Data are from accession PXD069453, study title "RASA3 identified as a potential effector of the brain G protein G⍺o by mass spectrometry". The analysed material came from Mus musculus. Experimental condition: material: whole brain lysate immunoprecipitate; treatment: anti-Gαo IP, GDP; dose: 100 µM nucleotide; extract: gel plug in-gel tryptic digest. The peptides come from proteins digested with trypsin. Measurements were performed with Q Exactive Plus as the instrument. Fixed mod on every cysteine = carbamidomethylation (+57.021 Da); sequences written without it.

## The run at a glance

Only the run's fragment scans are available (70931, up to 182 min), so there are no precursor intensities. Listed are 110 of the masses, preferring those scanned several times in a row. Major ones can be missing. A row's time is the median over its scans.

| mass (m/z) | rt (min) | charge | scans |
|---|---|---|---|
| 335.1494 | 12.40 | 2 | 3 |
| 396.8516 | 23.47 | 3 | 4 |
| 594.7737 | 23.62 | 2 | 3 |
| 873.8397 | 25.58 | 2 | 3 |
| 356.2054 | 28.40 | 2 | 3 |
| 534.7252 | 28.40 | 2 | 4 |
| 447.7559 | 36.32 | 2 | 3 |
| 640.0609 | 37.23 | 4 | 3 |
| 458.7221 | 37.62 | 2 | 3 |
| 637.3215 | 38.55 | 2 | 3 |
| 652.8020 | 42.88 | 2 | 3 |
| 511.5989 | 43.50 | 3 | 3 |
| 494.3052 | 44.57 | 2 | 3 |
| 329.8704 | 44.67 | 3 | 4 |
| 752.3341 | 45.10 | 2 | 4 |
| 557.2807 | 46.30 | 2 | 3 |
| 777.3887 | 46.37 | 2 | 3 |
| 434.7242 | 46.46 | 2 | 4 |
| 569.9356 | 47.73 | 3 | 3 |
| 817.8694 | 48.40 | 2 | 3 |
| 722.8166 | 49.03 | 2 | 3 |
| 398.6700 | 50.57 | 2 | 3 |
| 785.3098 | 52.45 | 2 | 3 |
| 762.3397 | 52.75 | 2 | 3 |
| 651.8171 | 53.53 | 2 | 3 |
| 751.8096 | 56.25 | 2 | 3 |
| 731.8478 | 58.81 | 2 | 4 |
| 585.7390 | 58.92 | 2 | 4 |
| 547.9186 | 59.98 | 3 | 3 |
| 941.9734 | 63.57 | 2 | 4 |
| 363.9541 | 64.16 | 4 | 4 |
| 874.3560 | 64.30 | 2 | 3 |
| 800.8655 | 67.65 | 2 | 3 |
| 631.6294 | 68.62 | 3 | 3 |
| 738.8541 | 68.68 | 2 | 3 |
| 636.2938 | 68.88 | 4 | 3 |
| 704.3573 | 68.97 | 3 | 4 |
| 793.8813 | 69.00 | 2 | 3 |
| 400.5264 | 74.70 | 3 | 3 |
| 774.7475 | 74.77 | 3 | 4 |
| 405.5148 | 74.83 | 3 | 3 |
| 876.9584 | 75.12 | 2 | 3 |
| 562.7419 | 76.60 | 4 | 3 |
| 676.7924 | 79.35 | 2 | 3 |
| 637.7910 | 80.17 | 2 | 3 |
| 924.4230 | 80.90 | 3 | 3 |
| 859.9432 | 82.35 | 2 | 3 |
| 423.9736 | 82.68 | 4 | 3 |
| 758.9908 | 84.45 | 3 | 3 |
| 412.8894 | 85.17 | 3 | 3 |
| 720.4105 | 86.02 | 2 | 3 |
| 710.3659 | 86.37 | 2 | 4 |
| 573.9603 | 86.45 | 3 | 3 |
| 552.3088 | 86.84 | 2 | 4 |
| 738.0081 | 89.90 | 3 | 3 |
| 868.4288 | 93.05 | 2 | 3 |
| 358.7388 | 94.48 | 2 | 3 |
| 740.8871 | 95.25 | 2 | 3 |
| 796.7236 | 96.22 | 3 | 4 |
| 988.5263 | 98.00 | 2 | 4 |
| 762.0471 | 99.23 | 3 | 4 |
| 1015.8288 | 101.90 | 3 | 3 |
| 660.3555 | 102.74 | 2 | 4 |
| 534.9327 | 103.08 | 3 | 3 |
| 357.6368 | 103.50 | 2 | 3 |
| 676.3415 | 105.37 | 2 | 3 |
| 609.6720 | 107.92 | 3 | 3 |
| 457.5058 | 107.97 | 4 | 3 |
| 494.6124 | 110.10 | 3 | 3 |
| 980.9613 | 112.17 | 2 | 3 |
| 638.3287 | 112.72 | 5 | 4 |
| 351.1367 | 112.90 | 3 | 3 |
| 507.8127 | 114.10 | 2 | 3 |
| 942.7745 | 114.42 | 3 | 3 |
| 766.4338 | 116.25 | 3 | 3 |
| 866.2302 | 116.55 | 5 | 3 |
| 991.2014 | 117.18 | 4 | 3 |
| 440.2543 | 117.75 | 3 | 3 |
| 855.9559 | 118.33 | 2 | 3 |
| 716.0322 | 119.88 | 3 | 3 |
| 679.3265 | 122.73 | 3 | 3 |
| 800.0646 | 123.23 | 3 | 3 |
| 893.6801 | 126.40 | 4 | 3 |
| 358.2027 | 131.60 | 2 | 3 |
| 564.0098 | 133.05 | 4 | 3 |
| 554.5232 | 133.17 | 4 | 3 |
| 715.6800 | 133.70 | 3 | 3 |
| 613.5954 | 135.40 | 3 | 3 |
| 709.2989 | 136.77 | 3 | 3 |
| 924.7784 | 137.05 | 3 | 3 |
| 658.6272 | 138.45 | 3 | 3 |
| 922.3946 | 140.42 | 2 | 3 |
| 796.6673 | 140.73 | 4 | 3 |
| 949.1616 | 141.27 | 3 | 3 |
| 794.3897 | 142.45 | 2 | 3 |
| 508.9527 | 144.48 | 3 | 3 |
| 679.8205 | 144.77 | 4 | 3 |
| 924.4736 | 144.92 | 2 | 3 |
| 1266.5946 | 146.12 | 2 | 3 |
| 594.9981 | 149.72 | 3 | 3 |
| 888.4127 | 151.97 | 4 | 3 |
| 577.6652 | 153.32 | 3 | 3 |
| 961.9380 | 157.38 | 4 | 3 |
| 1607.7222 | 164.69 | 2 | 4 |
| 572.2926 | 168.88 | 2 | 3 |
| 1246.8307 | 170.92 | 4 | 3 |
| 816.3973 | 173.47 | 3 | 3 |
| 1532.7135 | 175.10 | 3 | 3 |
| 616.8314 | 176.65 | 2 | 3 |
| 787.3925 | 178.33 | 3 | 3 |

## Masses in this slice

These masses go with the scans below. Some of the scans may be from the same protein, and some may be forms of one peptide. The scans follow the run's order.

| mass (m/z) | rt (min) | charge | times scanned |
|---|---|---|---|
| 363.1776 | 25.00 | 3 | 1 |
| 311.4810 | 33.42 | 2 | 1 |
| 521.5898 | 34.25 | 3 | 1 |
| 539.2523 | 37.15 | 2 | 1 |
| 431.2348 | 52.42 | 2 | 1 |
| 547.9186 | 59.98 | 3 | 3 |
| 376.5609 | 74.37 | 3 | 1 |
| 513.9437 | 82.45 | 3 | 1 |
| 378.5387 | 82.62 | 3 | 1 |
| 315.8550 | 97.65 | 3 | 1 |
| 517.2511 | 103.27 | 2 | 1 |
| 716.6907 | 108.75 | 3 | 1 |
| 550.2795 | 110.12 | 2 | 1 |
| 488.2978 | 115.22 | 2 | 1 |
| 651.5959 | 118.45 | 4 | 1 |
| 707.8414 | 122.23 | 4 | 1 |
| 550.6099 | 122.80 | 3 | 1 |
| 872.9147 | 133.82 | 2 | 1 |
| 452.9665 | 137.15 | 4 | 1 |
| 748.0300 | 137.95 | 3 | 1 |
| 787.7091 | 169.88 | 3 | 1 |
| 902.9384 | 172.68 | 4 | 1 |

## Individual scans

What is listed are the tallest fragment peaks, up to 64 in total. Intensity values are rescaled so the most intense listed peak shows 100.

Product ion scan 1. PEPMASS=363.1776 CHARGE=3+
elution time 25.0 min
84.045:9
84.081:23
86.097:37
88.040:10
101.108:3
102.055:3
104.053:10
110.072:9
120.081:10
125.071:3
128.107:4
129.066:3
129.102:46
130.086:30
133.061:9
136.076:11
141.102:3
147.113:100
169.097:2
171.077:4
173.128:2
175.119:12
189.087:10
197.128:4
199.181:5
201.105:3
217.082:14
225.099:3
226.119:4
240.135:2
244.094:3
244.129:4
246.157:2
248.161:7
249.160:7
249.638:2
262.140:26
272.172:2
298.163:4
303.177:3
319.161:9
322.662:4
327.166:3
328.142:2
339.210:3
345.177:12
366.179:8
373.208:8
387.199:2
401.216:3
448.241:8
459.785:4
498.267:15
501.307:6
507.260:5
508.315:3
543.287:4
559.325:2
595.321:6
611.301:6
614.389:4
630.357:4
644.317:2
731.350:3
Sequences that fit:
- DQISHCTVK (high)
Identified fragments: 147.113 (y1) | 129.102 (y1-H2O) | 86.097 (immonium L/I) | 130.086 (y1-NH3) | 84.081 (immonium K-NH3) | 88.040 (a1) | 84.045 (immonium Q-NH3) | 110.072 (immonium H) | 366.179 (y6++) | 507.260 (y4) | 322.662 (y5++) | 731.350 (y6) | 244.094 (b2) | 101.108 (immonium K) | 644.317 (y5)

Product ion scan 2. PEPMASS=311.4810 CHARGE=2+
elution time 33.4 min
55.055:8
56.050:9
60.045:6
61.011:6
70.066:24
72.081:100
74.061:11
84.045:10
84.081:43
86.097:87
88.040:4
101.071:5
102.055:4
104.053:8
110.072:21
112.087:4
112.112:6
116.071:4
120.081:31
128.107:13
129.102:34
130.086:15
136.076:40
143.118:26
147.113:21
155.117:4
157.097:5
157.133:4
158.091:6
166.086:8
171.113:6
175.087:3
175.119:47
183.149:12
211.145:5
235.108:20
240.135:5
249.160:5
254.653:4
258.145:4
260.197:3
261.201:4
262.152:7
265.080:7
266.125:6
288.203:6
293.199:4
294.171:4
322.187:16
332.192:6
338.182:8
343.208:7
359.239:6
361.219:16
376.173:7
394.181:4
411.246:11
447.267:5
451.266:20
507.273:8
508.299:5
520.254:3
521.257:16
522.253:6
Sequences that fit: unknown

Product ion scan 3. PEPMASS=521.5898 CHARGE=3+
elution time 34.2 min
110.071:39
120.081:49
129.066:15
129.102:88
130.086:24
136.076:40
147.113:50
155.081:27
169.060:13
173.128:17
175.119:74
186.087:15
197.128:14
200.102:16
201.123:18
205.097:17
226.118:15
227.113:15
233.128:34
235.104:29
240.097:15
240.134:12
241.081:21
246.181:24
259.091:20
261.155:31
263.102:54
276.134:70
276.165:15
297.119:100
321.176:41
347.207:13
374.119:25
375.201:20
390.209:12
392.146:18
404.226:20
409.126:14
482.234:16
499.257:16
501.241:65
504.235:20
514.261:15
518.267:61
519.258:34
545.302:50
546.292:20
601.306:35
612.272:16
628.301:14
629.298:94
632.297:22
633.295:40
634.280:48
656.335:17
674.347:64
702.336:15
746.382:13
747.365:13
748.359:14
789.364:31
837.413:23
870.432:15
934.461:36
Sequences that fit:
- SREQQPYEGNINK (high)
Identified fragments: 629.298 (b5) | 129.102 (y1-H2O) | 501.241 (b4) | 674.347 (y6) | 147.113 (y1) | 545.302 (y5) | 136.076 (immonium Y) | 934.461 (y8) | 601.306 (a5) | 261.155 (y2) | 130.086 (y1-NH3) | 837.413 (y7) | 656.335 (y6-H2O) | 612.272 (b5-NH3) | 227.113 (b2-NH3)

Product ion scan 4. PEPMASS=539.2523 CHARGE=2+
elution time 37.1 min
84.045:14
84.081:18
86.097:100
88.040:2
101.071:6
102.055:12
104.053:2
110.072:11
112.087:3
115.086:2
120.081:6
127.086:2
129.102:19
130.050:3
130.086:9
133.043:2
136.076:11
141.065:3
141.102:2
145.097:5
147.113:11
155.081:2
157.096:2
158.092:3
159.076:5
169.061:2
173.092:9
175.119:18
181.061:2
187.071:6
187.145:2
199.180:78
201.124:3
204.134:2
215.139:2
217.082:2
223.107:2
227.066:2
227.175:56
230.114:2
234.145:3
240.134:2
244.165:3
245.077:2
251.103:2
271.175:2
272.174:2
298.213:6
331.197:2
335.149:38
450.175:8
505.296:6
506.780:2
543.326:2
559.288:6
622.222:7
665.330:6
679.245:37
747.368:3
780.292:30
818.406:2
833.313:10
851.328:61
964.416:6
Sequences that fit:
- LLATGGDDCR (high)
Identified fragments: 86.097 (immonium L/I) | 199.180 (a2) | 851.328 (y8) | 227.175 (b2) | 335.149 (y2) | 679.245 (y6) | 780.292 (y7) | 175.119 (y1) | 833.313 (y8-H2O) | 173.092 (internal AT) | 450.175 (y3) | 622.222 (y5) | 964.416 (y9) | 298.213 (b3) | 145.097 (internal AT-CO) | 159.076 (internal TG) | 158.092 (y1-NH3) | 141.065 (internal TG-H2O) | 112.087 (immonium R-NH3) | 133.043 (immonium C(cam)) | 230.114 (internal ATG) | 88.040 (immonium D) | 155.081 (internal AT-H2O)

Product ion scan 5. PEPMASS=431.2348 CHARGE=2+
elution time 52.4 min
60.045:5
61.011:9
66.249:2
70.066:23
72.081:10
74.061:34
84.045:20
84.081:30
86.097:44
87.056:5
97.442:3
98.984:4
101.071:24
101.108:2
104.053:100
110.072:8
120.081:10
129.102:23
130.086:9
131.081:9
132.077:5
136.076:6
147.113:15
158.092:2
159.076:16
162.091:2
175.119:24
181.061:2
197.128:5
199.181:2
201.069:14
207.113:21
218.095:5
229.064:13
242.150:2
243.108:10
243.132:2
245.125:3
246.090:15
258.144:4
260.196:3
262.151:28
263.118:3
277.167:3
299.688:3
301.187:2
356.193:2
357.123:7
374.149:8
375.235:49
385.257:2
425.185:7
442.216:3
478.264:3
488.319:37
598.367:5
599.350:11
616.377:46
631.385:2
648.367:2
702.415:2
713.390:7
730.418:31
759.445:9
Sequences that fit:
- MNQLLSR (high)
Identified fragments: 104.053 (immonium M) | 375.235 (y3) | 616.377 (y5) | 86.097 (immonium L/I) | 488.319 (y4) | 730.418 (y6) | 262.151 (y2) | 101.071 (immonium Q) | 175.119 (y1) | 84.045 (immonium Q-NH3) | 246.090 (b2) | 229.064 (b2-NH3) | 599.350 (y5-NH3) | 243.108 (internal NQ) | 374.149 (b3) | 357.123 (b3-NH3) | 713.390 (y6-NH3) | 87.056 (immonium N) | 598.367 (y5-H2O) | 60.045 (immonium S) | 218.095 (a2) | 245.125 (y2-NH3) | 299.688 (y5-H2O++) | 158.092 (y1-NH3) | 242.150 (internal QL) | 356.193 (internal NQL)

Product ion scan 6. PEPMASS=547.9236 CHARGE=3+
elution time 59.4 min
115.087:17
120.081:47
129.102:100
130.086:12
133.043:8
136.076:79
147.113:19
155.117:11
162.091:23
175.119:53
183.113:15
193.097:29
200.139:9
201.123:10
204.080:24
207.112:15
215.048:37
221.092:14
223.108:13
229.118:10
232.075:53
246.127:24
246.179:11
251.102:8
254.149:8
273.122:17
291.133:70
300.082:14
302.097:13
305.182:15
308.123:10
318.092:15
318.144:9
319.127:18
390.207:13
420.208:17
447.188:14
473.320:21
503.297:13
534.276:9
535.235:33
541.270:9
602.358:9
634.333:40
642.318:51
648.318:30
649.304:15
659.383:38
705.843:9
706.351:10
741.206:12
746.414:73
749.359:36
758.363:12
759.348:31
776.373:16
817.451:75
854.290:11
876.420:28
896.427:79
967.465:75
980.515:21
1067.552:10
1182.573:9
Sequences that fit:
- ACLDDSYASGEGLKR (high)
Identified fragments: 136.076 (immonium Y) | 817.451 (y8) | 746.414 (y7) | 175.119 (y1) | 232.075 (b2) | 659.383 (y6) | 204.080 (a2) | 473.320 (y4) | 980.515 (y9) | 318.092 (internal DDS) | 649.304 (y12++) | 300.082 (internal DDS-H2O) | 706.351 (y13++ isotope) | 1067.552 (y10) | 534.276 (y10++) | 602.358 (y5) | 200.139 (y3-NH3++) | 705.843 (y13++) | 1182.573 (y11) | 133.043 (immonium C(cam))

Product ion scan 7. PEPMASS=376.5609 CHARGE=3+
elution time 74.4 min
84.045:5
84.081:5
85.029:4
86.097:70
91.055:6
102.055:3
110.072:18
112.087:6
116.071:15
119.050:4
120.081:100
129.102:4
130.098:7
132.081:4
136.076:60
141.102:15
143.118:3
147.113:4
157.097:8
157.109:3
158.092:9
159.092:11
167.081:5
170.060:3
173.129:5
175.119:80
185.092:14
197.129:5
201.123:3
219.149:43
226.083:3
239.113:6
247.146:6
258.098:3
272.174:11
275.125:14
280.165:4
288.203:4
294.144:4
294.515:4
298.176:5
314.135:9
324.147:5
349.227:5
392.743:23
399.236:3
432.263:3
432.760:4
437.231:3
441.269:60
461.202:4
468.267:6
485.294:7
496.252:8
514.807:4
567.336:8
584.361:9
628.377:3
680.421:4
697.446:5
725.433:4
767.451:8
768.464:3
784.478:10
Sequences that fit:
- KASGTVRRPR (low)
Identified fragments: 175.119 (y1) | 392.743 (y6++) | 272.174 (y2) | 784.478 (y6) | 158.092 (y1-NH3) | 767.451 (y6-NH3) | 567.336 (y4-NH3) | 112.087 (immonium R-NH3) | 84.081 (immonium K-NH3) | 157.109 (y1-H2O)

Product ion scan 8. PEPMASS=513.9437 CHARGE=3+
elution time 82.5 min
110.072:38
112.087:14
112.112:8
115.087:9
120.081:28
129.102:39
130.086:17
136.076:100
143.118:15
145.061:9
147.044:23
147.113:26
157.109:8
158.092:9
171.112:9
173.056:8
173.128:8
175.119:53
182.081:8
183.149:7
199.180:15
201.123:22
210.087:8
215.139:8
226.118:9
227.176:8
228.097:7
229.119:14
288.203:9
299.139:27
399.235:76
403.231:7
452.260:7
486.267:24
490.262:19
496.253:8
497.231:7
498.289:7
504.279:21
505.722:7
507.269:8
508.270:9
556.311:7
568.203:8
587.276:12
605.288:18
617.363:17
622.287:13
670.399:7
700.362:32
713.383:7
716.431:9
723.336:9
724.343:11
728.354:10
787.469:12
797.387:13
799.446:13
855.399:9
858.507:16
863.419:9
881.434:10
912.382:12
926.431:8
Sequences that fit:
- N[Deamidated]GTSALHAAVLSGNVK (fairly high)
Identified fragments: 399.235 (y4-H2O) | 129.102 (y1-H2O) | 110.072 (immonium H) | 147.113 (y1) | 486.267 (y5-H2O) | 504.279 (y5) | 617.363 (y6) | 130.086 (y1-NH3) | 858.507 (y9) | 787.469 (y8) | 145.061 (a2) | 716.431 (y7) | 508.270 (parent-NH3+++) | 173.056 (b2) | 498.289 (y10++)

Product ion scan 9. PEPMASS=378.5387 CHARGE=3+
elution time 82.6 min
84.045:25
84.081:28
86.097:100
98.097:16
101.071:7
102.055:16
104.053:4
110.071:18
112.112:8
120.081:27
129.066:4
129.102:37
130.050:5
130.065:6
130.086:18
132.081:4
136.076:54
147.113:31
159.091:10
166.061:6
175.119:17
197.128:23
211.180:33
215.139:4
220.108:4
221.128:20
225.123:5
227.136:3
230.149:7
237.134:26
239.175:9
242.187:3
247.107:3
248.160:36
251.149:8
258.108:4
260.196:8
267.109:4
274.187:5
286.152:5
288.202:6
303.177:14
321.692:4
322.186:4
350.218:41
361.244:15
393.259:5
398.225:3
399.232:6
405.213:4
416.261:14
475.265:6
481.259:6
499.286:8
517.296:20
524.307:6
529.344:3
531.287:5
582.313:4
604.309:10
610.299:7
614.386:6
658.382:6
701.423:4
Sequences that fit:
- VHLMEYITK (high)
Identified fragments: 86.097 (immonium L/I) | 136.076 (immonium Y) | 350.218 (b3) | 129.102 (y1-H2O) | 248.160 (y2) | 147.113 (y1) | 84.081 (immonium K-NH3) | 237.134 (b2) | 84.045 (immonium E-H2O) | 197.128 (internal IT-H2O) | 130.086 (y1-NH3) | 110.071 (immonium H) | 102.055 (immonium E) | 361.244 (y3) | 251.149 (internal HL) | 610.299 (b5) | 230.149 (y2-H2O) | 524.307 (y4) | 481.259 (b4) | 104.053 (immonium M) | 215.139 (internal IT)

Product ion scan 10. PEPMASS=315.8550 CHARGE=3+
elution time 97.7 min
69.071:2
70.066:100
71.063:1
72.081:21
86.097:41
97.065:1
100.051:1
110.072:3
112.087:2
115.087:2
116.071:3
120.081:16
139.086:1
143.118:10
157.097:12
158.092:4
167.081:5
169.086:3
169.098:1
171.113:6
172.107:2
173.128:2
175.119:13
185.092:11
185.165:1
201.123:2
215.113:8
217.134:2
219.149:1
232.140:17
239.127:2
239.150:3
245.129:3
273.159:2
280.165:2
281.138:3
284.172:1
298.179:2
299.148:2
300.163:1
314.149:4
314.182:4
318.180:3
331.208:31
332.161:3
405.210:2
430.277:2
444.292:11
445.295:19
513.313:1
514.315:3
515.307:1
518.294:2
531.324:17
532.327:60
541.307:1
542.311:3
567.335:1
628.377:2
Sequences that fit:
- LWKITER (medium)
Identified fragments: 86.097 (immonium L/I) | 175.119 (y1) | 158.092 (y1-NH3) | 112.087 (immonium R-NH3) | 405.210 (y3) | 628.377 (y5-H2O) | 518.294 (y4)

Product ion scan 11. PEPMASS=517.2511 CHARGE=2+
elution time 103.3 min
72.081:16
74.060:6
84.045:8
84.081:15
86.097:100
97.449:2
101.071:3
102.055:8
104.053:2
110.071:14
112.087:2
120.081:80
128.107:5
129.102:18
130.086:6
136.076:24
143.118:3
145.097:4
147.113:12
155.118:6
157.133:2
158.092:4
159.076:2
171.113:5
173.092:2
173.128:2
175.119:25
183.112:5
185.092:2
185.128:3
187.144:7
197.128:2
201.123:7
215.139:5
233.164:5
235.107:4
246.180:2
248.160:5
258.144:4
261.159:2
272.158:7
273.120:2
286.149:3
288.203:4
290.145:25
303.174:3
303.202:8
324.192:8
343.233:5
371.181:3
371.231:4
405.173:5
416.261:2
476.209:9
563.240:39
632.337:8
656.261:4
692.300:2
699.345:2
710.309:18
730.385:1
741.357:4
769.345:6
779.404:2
Sequences that fit:
- [Gln->pyro-Glu]-QVLFSADDR (high)
Identified fragments: 86.097 (immonium L/I) | 120.081 (immonium F) | 563.240 (y5) | 175.119 (y1) | 290.145 (y2) | 710.309 (y6) | 72.081 (immonium V) | 476.209 (y4) | 324.192 (b3) | 84.045 (a1) | 233.164 (internal LF-CO) | 405.173 (y3) | 183.112 (a2) | 235.107 (internal FS) | 158.092 (y1-NH3) | 101.071 (immonium Q) | 692.300 (y6-H2O) | 273.120 (y2-NH3) | 261.159 (internal LF) | 159.076 (internal SA) | 112.087 (immonium R-NH3)

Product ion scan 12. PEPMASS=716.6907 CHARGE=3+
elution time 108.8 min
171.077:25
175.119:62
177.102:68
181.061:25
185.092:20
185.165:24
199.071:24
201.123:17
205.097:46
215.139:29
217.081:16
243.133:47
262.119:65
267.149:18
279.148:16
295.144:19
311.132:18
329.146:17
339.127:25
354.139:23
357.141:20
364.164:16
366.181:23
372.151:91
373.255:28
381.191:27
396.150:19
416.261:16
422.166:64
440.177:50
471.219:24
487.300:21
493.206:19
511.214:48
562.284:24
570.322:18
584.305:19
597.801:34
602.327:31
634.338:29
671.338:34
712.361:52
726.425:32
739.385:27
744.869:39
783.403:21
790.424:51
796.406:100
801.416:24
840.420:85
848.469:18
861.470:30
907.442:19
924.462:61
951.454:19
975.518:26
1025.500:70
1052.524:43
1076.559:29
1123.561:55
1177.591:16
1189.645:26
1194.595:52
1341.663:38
Sequences that fit:
- ESGTTALFFAAQQGHNDVVR (high)
Identified fragments: 796.406 (y7) | 1025.500 (b10) | 175.119 (y1) | 924.462 (y8) | 1123.561 (y10) | 1194.595 (y11) | 1052.524 (y9) | 744.869 (y13++) | 1341.663 (y12) | 597.801 (y11++) | 671.338 (y12++) | 602.327 (y5) | 373.255 (y3) | 739.385 (y6) | 562.284 (y10++) | 199.071 (b2-H2O) | 801.416 (y14++) | 366.181 (internal FFA) | 357.141 (b4-H2O) | 907.442 (y8-NH3) | 329.146 (internal NDV) | 217.081 (b2)
Another precursor seems to contribute: GFGFGQGAGALVHSE, charge 2, m/z 717.34; its peaks: 205.097 (b2) | 262.119 (b3) | 372.151 (y3) | 471.219 (y4) | 584.305 (y5) | 712.361 (y7) | 783.403 (y8) | 840.420 (y9)

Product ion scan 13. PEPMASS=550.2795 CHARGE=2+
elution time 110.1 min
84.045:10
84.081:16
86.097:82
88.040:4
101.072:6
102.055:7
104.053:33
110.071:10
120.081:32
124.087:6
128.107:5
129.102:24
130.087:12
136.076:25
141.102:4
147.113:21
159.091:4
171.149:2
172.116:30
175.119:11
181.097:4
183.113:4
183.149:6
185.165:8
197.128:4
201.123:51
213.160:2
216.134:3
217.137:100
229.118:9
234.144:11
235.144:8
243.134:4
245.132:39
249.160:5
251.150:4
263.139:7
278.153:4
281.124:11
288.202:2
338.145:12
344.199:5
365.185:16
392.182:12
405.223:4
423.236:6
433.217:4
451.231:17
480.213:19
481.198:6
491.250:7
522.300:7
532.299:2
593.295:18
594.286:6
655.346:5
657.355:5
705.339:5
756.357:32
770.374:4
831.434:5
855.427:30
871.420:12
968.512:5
Sequences that fit:
- MLVYLDMSK (high)
Identified fragments: 217.137 (a2) | 86.097 (immonium L/I) | 201.123 (internal LD-CO) | 245.132 (b2) | 104.053 (immonium M) | 756.357 (y6) | 855.427 (y7) | 136.076 (immonium Y) | 129.102 (y1-H2O) | 147.113 (y1) | 480.213 (y4) | 593.295 (y5) | 365.185 (y3) | 84.081 (immonium K-NH3) | 130.087 (y1-NH3) | 392.182 (internal YLD) | 234.144 (y2) | 229.118 (internal LD) | 235.144 (internal VY-CO) | 185.165 (internal LV-CO) | 491.250 (internal VYLD) | 263.139 (internal VY) | 968.512 (y8) | 344.199 (b3) | 88.040 (immonium D) | 216.134 (y2-H2O) | 213.160 (internal LV)

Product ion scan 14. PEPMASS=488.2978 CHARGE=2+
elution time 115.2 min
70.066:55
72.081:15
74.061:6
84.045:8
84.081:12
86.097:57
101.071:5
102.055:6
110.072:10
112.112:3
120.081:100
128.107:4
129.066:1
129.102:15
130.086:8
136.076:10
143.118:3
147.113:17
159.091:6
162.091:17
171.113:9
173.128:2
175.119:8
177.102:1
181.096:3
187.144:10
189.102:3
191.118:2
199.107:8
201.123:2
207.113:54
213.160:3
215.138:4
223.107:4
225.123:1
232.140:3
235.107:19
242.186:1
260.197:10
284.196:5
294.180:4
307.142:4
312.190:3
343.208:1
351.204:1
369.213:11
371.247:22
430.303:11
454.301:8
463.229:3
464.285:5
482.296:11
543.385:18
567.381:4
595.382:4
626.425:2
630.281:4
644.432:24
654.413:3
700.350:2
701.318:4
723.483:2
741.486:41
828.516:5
Sequences that fit:
- FSPTLGILK (high)
Identified fragments: 120.081 (immonium F) | 86.097 (immonium L/I) | 70.066 (immonium P) | 207.113 (a2) | 741.486 (y7) | 644.432 (y6) | 371.247 (y7++) | 235.107 (b2) | 543.385 (y5) | 147.113 (y1) | 129.102 (y1-H2O) | 84.081 (immonium K-NH3) | 482.296 (internal PTLGI) | 369.213 (internal PTLG) | 430.303 (y4) | 260.197 (y2) | 187.144 (internal TL-CO) | 171.113 (internal LG) | 130.086 (y1-NH3) | 199.107 (internal PT) | 74.061 (immonium T) | 284.196 (internal LGI) | 828.516 (y8) | 215.138 (internal TL) | 294.180 (internal PTL-H2O) | 595.382 (internal PTLGIL) | 181.096 (internal PT-H2O) | 143.118 (internal LG-CO) | 312.190 (internal PTL) | 626.425 (y6-H2O) | 242.186 (y2-H2O)

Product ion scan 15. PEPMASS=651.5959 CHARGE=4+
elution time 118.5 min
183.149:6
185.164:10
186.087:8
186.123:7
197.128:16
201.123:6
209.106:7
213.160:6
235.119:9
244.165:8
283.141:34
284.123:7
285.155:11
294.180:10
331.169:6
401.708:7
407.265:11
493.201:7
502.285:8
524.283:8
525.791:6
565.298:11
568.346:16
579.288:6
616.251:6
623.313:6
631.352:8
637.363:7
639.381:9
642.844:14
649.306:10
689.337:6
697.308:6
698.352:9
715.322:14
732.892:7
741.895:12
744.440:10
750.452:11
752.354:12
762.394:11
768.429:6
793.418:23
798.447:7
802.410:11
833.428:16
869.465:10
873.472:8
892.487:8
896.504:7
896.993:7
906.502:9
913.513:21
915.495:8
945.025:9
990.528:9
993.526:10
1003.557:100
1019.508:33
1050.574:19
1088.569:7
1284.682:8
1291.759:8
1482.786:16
Sequences that fit:
- ATEAENVPPVIPTPHHYLLSVYR (high)
Identified fragments: 913.513 (y7) | 1050.574 (y8) | 1482.786 (y12) | 642.844 (y10++) | 715.322 (b7) | 741.895 (y12++) | 750.452 (y6) | 407.265 (internal PPVI) | 294.180 (internal VPP) | 945.025 (y16++) | 1284.682 (y10) | 524.283 (y4) | 732.892 (y12-H2O++) | 637.363 (y5) | 284.123 (b3-H2O) | 798.447 (y13++) | 896.504 (y15++) | 616.251 (b6) | 525.791 (y8++) | 697.308 (b7-H2O)

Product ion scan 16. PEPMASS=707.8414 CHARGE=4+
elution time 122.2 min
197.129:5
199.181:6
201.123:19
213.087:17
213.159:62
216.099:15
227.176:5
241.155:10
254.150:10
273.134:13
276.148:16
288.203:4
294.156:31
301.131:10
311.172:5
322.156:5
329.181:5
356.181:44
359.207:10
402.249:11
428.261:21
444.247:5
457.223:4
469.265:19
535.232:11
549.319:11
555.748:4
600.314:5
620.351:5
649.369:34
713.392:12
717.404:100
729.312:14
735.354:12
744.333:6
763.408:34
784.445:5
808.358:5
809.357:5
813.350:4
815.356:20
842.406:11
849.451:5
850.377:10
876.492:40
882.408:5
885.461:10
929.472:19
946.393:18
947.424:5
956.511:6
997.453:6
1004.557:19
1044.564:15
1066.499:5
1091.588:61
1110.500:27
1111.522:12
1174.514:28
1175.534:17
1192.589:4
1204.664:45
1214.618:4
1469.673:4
Sequences that fit:
- GVHYWELTIDRYDNHPDPAFGVAR (fairly high)
Identified fragments: 717.404 (y7) | 356.181 (y10+++) | 294.156 (b3) | 929.472 (y9) | 276.148 (b3-H2O) | 402.249 (y4) | 549.319 (y5) | 359.207 (y7++) | 322.156 (b5++) | 620.351 (y6) | 457.223 (b4)

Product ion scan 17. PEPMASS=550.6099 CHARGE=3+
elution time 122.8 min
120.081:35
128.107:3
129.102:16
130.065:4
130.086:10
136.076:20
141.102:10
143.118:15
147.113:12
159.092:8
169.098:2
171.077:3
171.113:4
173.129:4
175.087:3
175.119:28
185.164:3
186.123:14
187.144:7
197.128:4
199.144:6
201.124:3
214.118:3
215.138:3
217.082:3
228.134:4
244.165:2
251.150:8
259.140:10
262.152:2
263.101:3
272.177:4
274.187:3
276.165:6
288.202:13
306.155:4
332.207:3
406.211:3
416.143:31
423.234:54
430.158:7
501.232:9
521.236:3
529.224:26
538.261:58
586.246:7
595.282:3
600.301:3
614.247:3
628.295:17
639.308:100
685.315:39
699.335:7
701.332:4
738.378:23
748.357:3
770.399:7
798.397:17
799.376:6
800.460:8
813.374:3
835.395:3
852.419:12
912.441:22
Sequences that fit: not identified

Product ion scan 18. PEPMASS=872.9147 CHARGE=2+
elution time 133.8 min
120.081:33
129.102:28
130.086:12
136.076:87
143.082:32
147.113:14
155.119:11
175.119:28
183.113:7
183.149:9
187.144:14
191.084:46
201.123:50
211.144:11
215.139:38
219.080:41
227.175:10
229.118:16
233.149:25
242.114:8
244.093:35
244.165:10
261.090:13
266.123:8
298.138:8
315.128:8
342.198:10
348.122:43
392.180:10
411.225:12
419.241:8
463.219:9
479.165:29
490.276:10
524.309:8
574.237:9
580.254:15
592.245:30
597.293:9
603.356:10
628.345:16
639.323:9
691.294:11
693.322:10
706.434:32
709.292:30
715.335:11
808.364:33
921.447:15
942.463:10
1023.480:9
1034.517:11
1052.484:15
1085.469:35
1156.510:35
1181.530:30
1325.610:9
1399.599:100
Sequences that fit:
- SMEMLVEHQAQDILT (high)
Identified fragments: 1399.599 (b12) | 191.084 (a2) | 348.122 (b3) | 219.080 (b2) | 215.139 (y2-H2O) | 1156.510 (b10) | 1085.469 (b9) | 592.245 (b5) | 479.165 (b4) | 233.149 (y2) | 691.294 (b12-H2O++) | 574.237 (b5-H2O) | 315.128 (internal AQD)

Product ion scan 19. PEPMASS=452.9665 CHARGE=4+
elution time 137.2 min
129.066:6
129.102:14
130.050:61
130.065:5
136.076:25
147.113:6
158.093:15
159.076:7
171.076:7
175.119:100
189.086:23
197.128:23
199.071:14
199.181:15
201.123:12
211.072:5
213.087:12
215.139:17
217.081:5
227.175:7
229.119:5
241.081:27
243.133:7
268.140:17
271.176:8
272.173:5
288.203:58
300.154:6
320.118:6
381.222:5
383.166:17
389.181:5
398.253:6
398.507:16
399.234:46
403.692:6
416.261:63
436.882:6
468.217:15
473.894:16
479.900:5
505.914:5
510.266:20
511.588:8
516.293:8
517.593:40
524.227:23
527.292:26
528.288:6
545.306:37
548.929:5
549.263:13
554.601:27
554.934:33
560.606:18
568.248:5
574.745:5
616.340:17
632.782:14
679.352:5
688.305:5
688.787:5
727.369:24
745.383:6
Sequences that fit: no confident match

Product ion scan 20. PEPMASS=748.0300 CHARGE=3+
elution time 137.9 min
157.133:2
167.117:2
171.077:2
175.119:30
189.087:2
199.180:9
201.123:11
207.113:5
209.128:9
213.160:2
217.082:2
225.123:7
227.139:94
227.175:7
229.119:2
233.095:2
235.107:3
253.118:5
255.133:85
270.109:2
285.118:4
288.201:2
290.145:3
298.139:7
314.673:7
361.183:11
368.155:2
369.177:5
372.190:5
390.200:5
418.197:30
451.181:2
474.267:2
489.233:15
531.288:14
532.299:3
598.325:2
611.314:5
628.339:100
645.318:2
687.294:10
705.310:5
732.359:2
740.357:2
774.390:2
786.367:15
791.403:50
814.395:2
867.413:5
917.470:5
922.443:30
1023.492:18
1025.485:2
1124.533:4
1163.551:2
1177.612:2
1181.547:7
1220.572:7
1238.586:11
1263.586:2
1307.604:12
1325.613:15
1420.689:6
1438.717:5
Sequences that fit: not identified

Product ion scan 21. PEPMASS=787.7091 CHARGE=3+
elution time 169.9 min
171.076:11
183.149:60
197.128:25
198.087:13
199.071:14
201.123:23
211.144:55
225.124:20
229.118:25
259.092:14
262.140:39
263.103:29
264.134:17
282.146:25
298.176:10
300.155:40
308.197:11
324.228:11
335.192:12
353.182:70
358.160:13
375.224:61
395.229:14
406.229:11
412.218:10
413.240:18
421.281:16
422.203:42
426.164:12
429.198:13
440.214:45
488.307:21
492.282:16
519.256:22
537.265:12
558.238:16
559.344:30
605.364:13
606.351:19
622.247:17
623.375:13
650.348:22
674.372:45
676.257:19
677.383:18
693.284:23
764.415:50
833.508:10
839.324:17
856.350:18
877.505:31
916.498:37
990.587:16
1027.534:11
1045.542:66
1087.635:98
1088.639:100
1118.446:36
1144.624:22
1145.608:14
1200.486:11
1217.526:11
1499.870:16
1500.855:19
Sequences that fit:
- YTNNEAYFDVVEEIDAIIDK (high)
Identified fragments: 1045.542 (y9) | 375.224 (y3) | 674.372 (y6) | 300.155 (internal IDA) | 262.140 (y2) | 916.498 (y8) | 1118.446 (b9) | 559.344 (y5) | 693.284 (b6) | 488.307 (y4) | 676.257 (b6-NH3) | 856.350 (b7) | 413.240 (internal IDAI) | 622.247 (b5) | 839.324 (b7-NH3) | 429.198 (internal EIDA) | 358.160 (internal VEE) | 426.164 (internal YFD) | 1200.486 (b10-NH3) | 1027.534 (y9-H2O)

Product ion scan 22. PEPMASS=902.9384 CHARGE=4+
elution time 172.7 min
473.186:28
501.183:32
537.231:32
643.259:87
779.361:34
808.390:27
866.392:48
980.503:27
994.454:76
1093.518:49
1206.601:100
Sequences that fit:
- LSSANTSYLMGN[Deamidated]LEEISSFQQVLVQSLEECTK picked at isotope +2 (very low)
- LSSAN[Deamidated]TSYLMGNLEEISSFQQVLVQSLEECTK picked at isotope +2 (very low)
- LSSANTSYLMGNLEEISSFQQVLVQSLEECTK picked at isotope +3 (very low)
The extra dalton could be deamidation or an isotope peak.
Identified fragments (best match): 1206.601 (y10) | 994.454 (y8) | 1093.518 (y9) | 866.392 (y7) | 779.361 (y6) | 537.231 (y4)

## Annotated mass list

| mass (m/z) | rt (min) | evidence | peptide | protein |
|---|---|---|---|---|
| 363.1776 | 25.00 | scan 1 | DQISHCTVK | Trim9 |
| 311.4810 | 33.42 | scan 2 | unknown | - |
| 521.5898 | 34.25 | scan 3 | SREQQPYEGNINK | Lrrc7 |
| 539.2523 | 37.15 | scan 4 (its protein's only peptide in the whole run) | LLATGGDDCR | Katnb1 (rests on one peptide) |
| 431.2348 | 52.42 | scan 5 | MNQLLSR | Syn2 |
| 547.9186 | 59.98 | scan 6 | ACLDDSYASGEGLKR | Iqsec1 |
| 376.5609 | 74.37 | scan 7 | KASGTVRRPR (uncertain) | Rpl18a, if the peptide is right |
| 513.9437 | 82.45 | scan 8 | N[Deamidated]GTSALHAAVLSGNVK | Ankrd29 |
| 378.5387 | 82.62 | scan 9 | VHLMEYITK | Kctd6 |
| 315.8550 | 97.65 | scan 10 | LWKITER (uncertain) | Ppp2r2c, if the peptide is right |
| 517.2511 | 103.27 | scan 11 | [Gln->pyro-Glu]-QVLFSADDR | Aldoc |
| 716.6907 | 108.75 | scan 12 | ESGTTALFFAAQQGHNDVVR | Ankrd29 |
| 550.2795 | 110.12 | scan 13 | MLVYLDMSK | Lrrc7 |
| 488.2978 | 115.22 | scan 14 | FSPTLGILK | Ankrd29 |
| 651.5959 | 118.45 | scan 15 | ATEAENVPPVIPTPHHYLLSVYR | Ap3m2 |
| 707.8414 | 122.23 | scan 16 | GVHYWELTIDRYDNHPDPAFGVAR | Trim9 |
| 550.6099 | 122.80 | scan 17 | unknown | - |
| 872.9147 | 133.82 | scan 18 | SMEMLVEHQAQDILT | Psmd13 |
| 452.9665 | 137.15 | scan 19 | unknown | - |
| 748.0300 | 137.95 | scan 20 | unknown | - |
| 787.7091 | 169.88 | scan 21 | YTNNEAYFDVVEEIDAIIDK | Ap3m2 (or a close relative) |
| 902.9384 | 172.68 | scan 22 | LSSANTSYLMGN[Deamidated]LEEISSFQQVLVQSLEECTK picked at isotope +2 (only a guess) | Arhgef7, if the peptide is right |

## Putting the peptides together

- Scans 1 and 16: 2 peptides of E3 ubiquitin-protein ligase TRIM9 (Trim9, Q8C7M3). These scans cover residues 351-359 and 673-696 of its 817 residues.
- Scans 3 and 13: 2 peptides of Leucine-rich repeat-containing protein 7 (Lrrc7, Q80TE7). These scans cover residues 231-239 and 1343-1355 of its 1490 residues.
- Scans 8, 12 and 14: 3 peptides of Ankyrin repeat domain 29 (Ankrd29, D3YVV3). These scans cover residues 77-96 and 233-257 of its 309 residues.
- Scans 15 and 21: 2 peptides of AP-3 complex subunit mu-2 (Ap3m2, Q8R2R9). These scans cover residues 39-61 and 174-193 of its 418 residues. 1 of the peptides could also come from a close relative.